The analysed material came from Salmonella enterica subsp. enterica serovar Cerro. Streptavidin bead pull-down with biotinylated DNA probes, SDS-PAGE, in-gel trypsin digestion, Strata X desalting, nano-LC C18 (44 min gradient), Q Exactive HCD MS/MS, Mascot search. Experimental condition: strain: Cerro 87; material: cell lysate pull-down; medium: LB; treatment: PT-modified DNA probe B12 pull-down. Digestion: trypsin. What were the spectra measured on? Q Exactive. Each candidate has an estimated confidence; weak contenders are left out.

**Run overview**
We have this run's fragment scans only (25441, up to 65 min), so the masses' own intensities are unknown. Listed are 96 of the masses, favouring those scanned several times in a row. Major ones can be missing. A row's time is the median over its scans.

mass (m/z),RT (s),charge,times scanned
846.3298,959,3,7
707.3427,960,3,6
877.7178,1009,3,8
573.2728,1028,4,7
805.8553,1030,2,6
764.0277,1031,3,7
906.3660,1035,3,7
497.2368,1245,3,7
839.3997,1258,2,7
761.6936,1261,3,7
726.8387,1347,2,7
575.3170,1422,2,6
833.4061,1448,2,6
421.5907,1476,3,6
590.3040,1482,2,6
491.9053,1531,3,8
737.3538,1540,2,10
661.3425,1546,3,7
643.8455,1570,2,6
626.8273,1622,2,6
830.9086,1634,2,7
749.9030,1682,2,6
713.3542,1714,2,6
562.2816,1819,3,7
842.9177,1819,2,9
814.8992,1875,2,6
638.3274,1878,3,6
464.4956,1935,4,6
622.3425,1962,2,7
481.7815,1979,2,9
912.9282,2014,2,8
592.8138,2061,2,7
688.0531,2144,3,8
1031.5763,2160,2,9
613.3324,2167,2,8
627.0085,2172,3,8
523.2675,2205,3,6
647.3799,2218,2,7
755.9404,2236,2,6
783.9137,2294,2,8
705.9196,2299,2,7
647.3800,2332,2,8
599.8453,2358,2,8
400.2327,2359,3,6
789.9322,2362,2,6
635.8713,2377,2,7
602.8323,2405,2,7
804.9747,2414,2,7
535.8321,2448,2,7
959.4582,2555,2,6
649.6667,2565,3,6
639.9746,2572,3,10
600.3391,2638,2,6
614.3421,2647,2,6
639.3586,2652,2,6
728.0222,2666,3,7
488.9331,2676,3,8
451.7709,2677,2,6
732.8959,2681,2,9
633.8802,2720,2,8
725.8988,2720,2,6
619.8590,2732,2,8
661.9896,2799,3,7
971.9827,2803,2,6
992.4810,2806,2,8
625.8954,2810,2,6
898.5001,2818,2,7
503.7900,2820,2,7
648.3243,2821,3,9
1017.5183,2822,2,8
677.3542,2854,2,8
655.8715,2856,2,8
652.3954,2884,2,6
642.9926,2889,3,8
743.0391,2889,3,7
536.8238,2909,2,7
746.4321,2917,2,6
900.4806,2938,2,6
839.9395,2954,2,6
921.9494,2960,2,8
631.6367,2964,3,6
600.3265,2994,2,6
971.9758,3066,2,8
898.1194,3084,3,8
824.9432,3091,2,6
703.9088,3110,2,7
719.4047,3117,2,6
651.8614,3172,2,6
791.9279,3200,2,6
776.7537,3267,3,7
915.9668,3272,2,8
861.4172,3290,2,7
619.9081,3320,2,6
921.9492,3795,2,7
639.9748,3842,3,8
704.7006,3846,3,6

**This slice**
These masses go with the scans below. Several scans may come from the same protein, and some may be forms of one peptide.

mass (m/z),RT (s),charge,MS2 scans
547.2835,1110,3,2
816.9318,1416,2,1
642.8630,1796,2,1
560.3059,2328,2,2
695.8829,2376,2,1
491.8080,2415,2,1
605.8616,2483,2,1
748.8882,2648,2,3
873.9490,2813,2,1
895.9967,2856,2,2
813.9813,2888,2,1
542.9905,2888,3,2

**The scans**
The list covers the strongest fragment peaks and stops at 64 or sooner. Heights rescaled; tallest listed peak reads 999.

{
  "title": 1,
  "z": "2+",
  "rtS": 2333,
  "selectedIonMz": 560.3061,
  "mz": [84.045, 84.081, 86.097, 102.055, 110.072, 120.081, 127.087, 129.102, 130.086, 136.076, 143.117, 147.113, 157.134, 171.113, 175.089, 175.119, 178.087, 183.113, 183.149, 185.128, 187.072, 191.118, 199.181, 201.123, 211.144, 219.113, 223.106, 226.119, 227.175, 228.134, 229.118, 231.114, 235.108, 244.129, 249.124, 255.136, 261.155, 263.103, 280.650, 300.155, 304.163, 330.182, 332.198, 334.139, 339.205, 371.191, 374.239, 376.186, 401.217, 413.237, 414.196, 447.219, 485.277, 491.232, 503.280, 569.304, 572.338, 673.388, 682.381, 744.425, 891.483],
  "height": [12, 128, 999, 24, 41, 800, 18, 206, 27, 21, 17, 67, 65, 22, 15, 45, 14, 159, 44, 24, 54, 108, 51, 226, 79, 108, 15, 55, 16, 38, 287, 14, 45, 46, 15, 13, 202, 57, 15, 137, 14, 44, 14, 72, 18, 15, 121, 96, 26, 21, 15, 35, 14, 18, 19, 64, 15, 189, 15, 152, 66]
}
Candidate peptides:
1. DALFLADINK | firm
Peaks accounted for: 147.11 is y1; 261.16 is y2; 374.24 is y3; 673.39 is y6; 187.07 is b2; 300.16 is b3; 447.22 is b4; 129.10 is y1-H2O; 130.09 is y1-NH3; 244.13 is y2-NH3; 157.13 is int(AL-CO); 185.13 is int(AL); 201.12 is int(DI-CO); 228.13 is int(IN); 229.12 is int(DI); 332.20 is int(ALF); 413.24 is int(LADI); 414.20 is int(ADIN); 84.08 is K-NH3 immonium; 86.10 is L/I immonium; 120.08 is F immonium

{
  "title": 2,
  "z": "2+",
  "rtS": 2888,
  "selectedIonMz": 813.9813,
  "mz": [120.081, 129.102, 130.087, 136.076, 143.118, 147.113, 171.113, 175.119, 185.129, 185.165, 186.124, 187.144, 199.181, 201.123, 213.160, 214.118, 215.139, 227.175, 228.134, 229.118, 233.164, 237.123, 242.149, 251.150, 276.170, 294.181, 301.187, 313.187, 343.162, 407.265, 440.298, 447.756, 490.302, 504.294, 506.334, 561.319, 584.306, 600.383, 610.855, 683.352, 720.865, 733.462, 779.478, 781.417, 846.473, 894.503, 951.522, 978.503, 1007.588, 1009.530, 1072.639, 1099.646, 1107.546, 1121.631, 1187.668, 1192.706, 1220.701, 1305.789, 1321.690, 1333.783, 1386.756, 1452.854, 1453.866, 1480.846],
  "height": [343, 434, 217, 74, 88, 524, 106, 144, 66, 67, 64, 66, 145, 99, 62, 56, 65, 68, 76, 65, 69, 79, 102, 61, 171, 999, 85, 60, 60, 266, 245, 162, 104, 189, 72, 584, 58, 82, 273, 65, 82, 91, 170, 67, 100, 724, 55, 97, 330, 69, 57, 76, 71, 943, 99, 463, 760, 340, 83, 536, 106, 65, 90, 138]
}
Candidate peptides:
1. VALRPLEDINVIFK | firm
Peaks accounted for: 147.11 is y1; 294.18 is y2; 407.27 is y3; 506.33 is y4; 733.46 is y6; 1187.67 is y10; 171.11 is b2; 440.30 is b4; 779.48 is b7; 894.50 is b8; 447.76 is b8^2; 1007.59 is b9; 504.29 is b9^2; 1121.63 is b10; 561.32 is b10^2; 1220.70 is b11; 610.86 is b11^2; 1333.78 is b12; 1480.85 is b13; 129.10 is y1-H2O; 130.09 is y1-NH3; 276.17 is y2-H2O; 143.12 is a2; 1192.71 is a11; 1305.79 is a12; 1452.85 is a13; 185.13 is int(AL); 185.17 is int(VI-CO); 186.12 is int(NV-CO); 201.12 is int(DI-CO); 213.16 is int(VI); 214.12 is int(NV); 228.13 is int(IN); 229.12 is int(DI); 343.16 is int(DIN); 120.08 is F immonium; 1453.87 is a13 13C

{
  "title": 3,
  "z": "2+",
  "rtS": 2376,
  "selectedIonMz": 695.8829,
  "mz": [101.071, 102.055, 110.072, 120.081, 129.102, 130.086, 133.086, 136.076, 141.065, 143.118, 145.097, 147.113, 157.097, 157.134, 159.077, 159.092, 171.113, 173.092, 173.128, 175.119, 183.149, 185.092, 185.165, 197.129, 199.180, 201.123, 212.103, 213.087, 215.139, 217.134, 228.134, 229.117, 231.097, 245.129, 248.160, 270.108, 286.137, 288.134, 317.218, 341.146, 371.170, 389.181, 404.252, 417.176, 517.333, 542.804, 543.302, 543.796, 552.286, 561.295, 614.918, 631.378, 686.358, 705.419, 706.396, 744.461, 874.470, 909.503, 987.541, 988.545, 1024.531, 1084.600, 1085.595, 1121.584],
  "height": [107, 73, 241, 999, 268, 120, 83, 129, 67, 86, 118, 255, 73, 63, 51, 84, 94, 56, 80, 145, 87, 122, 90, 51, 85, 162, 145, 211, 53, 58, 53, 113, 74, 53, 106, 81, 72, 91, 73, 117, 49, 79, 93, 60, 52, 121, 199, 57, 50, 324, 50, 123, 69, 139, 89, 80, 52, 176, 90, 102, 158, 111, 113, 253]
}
Candidate peptides:
1. VGIPDGFSTLGVTK | firm
Peaks accounted for: 147.11 is y1; 248.16 is y2; 404.25 is y4; 517.33 is y5; 705.42 is y7; 909.50 is y9; 1024.53 is y10; 1121.58 is y11; 561.30 is y11^2; 157.10 is b2; 130.09 is y1-NH3; 552.29 is y11-H2O^2; 129.10 is a2; 143.12 is int(GI-CO); 171.11 is int(GI); 173.13 is int(VT-CO); 185.09 is int(PD-CO); 197.13 is int(TL-H2O); 201.12 is int(VT); 213.09 is int(PD); 215.14 is int(TL); 270.11 is int(PDG); 417.18 is int(PDGF); 120.08 is F immonium
Probably co-isolated: GTFPNELSLNGLK [z=2] - 159.08 is b2; 317.22 is y3; 631.38 is y6; 744.46 is y7; 987.54 is y9; 1084.60 is y10

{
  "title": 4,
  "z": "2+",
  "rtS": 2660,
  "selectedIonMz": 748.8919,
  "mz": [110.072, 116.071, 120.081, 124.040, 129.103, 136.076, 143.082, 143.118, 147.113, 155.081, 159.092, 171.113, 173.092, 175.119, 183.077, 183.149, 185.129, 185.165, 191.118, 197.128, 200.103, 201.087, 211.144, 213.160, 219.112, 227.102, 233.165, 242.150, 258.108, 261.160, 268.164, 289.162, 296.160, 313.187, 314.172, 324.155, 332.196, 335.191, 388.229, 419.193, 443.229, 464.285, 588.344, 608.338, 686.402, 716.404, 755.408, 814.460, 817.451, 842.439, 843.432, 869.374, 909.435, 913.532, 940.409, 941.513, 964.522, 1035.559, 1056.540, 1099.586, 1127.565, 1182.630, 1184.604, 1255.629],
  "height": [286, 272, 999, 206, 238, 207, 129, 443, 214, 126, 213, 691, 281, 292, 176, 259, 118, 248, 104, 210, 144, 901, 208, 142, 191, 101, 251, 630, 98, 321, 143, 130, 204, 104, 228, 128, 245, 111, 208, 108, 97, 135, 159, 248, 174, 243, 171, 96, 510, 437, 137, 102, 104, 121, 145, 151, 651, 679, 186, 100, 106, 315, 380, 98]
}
Candidate peptides:
1. GLAAGADVSFGSFGLK | firm
Peaks accounted for: 147.11 is y1; 464.29 is y4; 608.34 is y6; 755.41 is y7; 842.44 is y8; 941.51 is y9; 1056.54 is y10; 1127.57 is y11; 1184.60 is y12; 1255.63 is y13; 171.11 is b2; 242.15 is b3; 313.19 is b4; 129.10 is y1-H2O; 143.12 is a2; 200.10 is int(AAG); 120.08 is F immonium
Probably co-isolated: EALFAFTQTVVNR [z=2] - 175.12 is y1; 201.09 is b2; 289.16 is y2; 314.17 is b3; 388.23 is y3; 588.34 is y5; 716.40 is y6; 817.45 is y7; 964.52 is y8; 1035.56 is y9; 1182.63 is y10

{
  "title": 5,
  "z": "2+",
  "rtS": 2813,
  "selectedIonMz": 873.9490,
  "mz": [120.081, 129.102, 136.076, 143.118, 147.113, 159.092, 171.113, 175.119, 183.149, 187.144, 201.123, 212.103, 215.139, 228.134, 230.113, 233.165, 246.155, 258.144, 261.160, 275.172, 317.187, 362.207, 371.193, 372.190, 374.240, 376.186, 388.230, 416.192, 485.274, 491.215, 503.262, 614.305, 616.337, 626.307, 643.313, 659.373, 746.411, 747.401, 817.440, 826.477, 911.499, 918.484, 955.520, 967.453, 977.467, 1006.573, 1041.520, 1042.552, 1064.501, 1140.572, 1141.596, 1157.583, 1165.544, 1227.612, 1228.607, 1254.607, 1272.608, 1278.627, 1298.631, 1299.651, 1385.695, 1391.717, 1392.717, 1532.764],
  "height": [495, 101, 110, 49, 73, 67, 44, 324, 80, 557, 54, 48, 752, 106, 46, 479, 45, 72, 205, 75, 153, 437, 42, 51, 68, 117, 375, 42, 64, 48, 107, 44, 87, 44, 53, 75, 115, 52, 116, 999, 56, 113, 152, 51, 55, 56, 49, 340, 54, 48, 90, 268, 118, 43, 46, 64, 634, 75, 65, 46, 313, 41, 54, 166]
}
Candidate peptides:
1. TLFIDDSEPILDAAAR | firm
Peaks accounted for: 175.12 is y1; 246.16 is y2; 388.23 is y4; 503.26 is y5; 616.34 is y6; 826.48 is y8; 955.52 is y9; 1042.55 is y10; 1157.58 is y11; 1272.61 is y12; 1385.70 is y13; 1532.76 is y14; 215.14 is b2; 362.21 is b3; 1254.61 is y12-H2O; 187.14 is a2; 233.17 is int(LF-CO); 261.16 is int(LF); 371.19 is int(LDAA); 376.19 is int(FID); 491.22 is int(FIDD); 120.08 is F immonium

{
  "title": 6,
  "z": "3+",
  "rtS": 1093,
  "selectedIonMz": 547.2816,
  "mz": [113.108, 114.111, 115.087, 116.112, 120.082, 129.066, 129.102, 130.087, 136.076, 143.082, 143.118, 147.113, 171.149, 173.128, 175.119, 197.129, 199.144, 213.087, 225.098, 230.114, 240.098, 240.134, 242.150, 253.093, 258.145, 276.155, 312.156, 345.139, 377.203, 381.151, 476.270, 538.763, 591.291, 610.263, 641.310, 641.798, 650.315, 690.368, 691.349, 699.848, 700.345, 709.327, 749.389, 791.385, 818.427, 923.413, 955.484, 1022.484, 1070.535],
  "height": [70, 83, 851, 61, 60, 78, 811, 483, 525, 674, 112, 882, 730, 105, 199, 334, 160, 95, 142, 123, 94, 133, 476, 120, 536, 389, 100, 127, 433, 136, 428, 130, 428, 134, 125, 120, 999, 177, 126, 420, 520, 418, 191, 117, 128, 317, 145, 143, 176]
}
Candidate peptides:
1. AAVVTQDHQVDVTEK | firm
Peaks accounted for: 147.11 is y1; 276.16 is y2; 377.20 is y3; 476.27 is y4; 690.37 is y6; 818.43 is y7; 955.48 is y8; 650.32 is y11^2; 699.85 is y12^2; 749.39 is y13^2; 143.08 is b2; 242.15 is b3; 129.10 is y1-H2O; 130.09 is y1-NH3; 258.15 is y2-H2O; 641.31 is y11-H2O^2; 641.80 is y11-NH3^2; 115.09 is a2; 171.15 is int(VV-CO); 199.14 is int(VV); 225.10 is int(DH-CO); 230.11 is int(TQ); 253.09 is int(DH); 345.14 is int(TQD); 381.15 is int(QDH); 700.35 is y12^2 13C

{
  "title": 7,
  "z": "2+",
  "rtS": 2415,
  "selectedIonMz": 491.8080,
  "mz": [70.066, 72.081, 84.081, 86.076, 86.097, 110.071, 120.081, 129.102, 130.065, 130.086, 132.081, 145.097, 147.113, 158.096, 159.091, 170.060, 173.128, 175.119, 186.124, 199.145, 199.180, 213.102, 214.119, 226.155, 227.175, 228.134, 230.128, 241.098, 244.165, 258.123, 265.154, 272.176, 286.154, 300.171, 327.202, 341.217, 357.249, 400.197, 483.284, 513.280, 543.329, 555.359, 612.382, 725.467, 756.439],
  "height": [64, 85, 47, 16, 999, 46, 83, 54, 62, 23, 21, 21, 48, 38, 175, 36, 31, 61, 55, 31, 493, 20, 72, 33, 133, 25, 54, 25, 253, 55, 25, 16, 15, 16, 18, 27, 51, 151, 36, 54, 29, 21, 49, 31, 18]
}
Candidate peptides:
1. LINVWLPK | firm
Peaks accounted for: 147.11 is y1; 244.17 is y2; 357.25 is y3; 543.33 is y4; 756.44 is y6; 227.18 is b2; 341.22 is b3; 129.10 is y1-H2O; 130.09 is y1-NH3; 226.16 is y2-H2O; 199.18 is a2; 186.12 is int(NV-CO); 214.12 is int(NV); 228.13 is int(IN); 272.18 is int(WL-CO); 286.15 is int(VW); 300.17 is int(WL); 327.20 is int(INV); 400.20 is int(NVW); 513.28 is int(INVW); 70.07 is P immonium; 72.08 is V immonium; 84.08 is K-NH3 immonium; 86.10 is L/I immonium; 159.09 is W immonium

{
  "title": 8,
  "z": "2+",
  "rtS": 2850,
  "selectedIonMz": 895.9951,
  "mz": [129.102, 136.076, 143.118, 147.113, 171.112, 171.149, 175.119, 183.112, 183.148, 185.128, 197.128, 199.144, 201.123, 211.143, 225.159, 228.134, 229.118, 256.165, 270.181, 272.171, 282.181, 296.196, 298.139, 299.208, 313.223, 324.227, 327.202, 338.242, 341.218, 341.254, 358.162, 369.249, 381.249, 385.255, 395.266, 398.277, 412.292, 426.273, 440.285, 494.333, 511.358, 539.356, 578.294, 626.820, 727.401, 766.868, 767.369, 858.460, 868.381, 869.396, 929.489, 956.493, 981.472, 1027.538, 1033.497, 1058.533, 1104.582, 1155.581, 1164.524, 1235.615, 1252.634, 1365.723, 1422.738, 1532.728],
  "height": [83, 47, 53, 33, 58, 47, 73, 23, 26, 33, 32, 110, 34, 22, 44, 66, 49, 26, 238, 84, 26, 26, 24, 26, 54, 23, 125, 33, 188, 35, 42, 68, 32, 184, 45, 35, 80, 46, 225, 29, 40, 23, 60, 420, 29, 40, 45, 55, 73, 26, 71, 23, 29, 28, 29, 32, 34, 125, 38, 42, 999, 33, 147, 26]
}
Candidate peptides:
1. VVAVGLPPEAMNLDIPR | firm
Peaks accounted for: 175.12 is y1; 272.17 is y2; 385.26 is y3; 929.49 is y8; 1058.53 is y9; 1155.58 is y10; 578.29 is y10^2; 1252.63 is y11; 626.82 is y11^2; 1365.72 is y12; 1422.74 is y13; 199.14 is b2; 270.18 is b3; 369.25 is b4; 426.27 is b5; 539.36 is b6; 1235.62 is y11-NH3; 171.15 is a2; 341.25 is a4; 398.28 is a5; 511.36 is a6; 143.12 is int(VA-CO); 171.11 is int(VA); 183.15 is int(LP-CO); 201.12 is int(LD-CO); 211.14 is int(LP); 228.13 is int(NL); 229.12 is int(LD); 298.14 is int(PEA); 327.20 is int(VAVG); 341.22 is int(AVGL)

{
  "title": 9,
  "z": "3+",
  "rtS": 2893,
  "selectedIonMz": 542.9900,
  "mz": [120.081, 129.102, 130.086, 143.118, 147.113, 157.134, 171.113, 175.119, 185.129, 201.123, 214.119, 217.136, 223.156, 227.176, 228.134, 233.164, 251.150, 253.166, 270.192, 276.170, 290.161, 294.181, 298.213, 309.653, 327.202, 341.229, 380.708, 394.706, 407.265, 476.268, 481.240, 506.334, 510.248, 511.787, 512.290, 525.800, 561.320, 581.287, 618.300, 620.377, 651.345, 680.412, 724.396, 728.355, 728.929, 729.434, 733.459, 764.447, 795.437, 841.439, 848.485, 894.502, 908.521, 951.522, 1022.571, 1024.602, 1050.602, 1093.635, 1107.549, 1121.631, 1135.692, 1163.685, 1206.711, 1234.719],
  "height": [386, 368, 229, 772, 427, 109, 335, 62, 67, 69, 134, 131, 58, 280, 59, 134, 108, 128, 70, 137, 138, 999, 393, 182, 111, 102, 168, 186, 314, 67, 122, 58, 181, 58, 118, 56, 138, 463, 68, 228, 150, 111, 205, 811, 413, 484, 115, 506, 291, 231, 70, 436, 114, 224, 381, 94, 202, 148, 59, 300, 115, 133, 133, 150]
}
Same neutral mass as scan 2, at another charge and at about the same time. Recurring here: scan 2's b8, b10, b10^2, y1, y2, y3, y4 and y6.
Candidate peptides:
1. VALRPLEDINVIFK | firm
Peaks accounted for: 147.11 is y1; 294.18 is y2; 407.27 is y3; 506.33 is y4; 620.38 is y5; 733.46 is y6; 848.49 is y7; 728.93 is y12^2; 764.45 is y13^2; 171.11 is b2; 894.50 is b8; 1121.63 is b10; 561.32 is b10^2; 129.10 is y1-H2O; 130.09 is y1-NH3; 276.17 is y2-H2O; 143.12 is a2; 1093.64 is a10; 157.13 is int(AL-CO); 185.13 is int(AL); 214.12 is int(NV); 228.13 is int(IN); 270.19 is int(LR); 327.20 is int(INV); 341.23 is int(ALR); 120.08 is F immonium; 729.43 is y12^2 13C

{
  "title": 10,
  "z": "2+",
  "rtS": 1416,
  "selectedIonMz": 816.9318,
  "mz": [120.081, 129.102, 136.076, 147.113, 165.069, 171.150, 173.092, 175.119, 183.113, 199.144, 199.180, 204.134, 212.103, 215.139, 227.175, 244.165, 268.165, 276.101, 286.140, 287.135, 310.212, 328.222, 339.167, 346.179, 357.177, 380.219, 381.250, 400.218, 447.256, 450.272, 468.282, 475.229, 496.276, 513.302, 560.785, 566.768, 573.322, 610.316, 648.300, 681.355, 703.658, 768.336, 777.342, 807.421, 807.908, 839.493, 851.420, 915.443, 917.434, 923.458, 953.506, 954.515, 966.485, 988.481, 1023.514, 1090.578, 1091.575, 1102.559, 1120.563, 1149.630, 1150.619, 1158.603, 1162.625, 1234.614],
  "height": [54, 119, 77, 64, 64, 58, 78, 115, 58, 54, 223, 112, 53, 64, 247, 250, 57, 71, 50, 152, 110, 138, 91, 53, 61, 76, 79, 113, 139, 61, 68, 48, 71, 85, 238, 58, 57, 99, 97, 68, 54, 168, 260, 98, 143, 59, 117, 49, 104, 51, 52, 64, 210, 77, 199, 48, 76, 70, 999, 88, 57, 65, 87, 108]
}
Candidate peptides:
1. ILTANPGPSTAYSGVGK | firm
Peaks accounted for: 147.11 is y1; 204.13 is y2; 447.26 is y5; 610.32 is y6; 681.36 is y7; 966.49 is y10; 1023.51 is y11; 1120.56 is y12; 560.79 is y12^2; 1234.61 is y13; 227.18 is b2; 328.22 is b3; 513.30 is b5; 129.10 is y1-H2O; 851.42 is y9-H2O; 1102.56 is y12-H2O; 310.21 is b3-H2O; 381.25 is b4-H2O; 496.28 is b5-NH3; 199.18 is a2; 173.09 is int(TA); 212.10 is int(NP); 215.14 is int(LT); 286.14 is int(PST); 287.14 is int(TAN); 339.17 is int(PGPS); 357.18 is int(PSTA); 400.22 is int(LTAN); 136.08 is Y immonium

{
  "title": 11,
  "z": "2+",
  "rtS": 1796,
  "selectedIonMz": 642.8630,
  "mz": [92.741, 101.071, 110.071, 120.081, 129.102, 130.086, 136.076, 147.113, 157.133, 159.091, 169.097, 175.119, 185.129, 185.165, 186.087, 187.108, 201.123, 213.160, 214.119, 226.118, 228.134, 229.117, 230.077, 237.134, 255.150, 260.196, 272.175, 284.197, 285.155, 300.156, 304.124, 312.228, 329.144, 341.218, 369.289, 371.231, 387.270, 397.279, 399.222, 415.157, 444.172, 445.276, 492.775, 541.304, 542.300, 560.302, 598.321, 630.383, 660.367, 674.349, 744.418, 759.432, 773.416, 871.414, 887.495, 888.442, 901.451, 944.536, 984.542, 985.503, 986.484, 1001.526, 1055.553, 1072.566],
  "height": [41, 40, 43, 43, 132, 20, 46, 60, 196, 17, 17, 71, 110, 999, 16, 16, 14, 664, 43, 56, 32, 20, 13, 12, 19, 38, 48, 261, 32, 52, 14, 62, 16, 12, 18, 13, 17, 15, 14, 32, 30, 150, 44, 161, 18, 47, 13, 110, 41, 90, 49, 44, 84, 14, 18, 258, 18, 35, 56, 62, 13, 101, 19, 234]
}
Candidate peptides:
1. VIAIDVNDGQLK | firm
Peaks accounted for: 147.11 is y1; 260.20 is y2; 445.28 is y4; 560.30 is y5; 674.35 is y6; 773.42 is y7; 888.44 is y8; 1001.53 is y9; 1072.57 is y10; 213.16 is b2; 284.20 is b3; 397.28 is b4; 129.10 is y1-H2O; 130.09 is y1-NH3; 371.23 is y3-NH3; 871.41 is y8-NH3; 185.17 is a2; 157.13 is int(IA-CO); 185.13 is int(IA); 186.09 is int(GQ); 201.12 is int(ID-CO); 214.12 is int(VN); 229.12 is int(ID); 230.08 is int(ND); 300.16 is int(AID); 329.14 is int(DVN); 399.22 is int(AIDV); 415.16 is int(NDGQ); 444.17 is int(DVND); 101.07 is Q immonium

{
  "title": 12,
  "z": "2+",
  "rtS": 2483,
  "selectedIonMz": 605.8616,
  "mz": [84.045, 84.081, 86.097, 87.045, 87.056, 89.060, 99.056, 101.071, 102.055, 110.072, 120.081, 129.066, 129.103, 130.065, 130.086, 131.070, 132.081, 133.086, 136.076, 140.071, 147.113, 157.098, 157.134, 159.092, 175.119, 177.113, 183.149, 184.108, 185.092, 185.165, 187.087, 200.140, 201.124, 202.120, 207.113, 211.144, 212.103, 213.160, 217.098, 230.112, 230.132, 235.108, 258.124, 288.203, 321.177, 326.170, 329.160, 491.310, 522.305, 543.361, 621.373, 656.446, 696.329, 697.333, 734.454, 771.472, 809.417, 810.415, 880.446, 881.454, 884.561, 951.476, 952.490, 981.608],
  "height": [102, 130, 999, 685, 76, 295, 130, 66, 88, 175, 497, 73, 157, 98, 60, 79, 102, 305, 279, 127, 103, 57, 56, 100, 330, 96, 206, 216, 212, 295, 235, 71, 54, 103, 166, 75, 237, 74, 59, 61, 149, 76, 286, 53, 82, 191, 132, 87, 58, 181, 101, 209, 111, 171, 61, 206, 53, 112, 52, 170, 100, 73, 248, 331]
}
Candidate peptides:
1. QTPLDLGLVVR | firm
Peaks accounted for: 175.12 is y1; 543.36 is y5; 656.45 is y6; 771.47 is y7; 884.56 is y8; 981.61 is y9; 491.31 is y9^2; 230.11 is b2; 212.10 is b2-H2O; 101.07 is a1; 202.12 is a2; 326.17 is int(PLD); 84.05 is Q-NH3 immonium; 86.10 is L/I immonium

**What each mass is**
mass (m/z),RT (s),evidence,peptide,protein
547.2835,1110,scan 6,AAVVTQDHQVDVTEK,adhP
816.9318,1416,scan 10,ILTANPGPSTAYSGVGK,fucO
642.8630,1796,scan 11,VIAIDVNDGQLK,adhP
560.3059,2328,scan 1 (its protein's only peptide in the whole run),DALFLADINK,brxC (rests on one peptide)
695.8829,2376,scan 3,VGIPDGFSTLGVTK,fucO
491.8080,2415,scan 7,LINVWLPK,fucO
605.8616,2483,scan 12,QTPLDLGLVVR,mukF
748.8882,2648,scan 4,GLAAGADVSFGSFGLK,rplP
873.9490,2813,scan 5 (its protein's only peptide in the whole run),TLFIDDSEPILDAAAR,GMP/IMP nucleotidase (A0A2T9Q9U4) (rests on one peptide)
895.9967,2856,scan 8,VVAVGLPPEAMNLDIPR,adhP
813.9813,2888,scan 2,VALRPLEDINVIFK,adhP
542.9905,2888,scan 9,VALRPLEDINVIFK,adhP

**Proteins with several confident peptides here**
- Scans 2, 6, 8, 9 and 11: 4 peptides of alcohol dehydrogenase (adhP, A0A2T9QEW1). These scans cover residues 3-17, 189-200, 255-271 and 306-319 of its 336 residues.
- Scans 3, 7 and 10: 3 peptides of Lactaldehyde reductase (fucO, A0A2T9Q596). These scans cover residues 108-124, 221-228 and 333-346 of its 382 residues.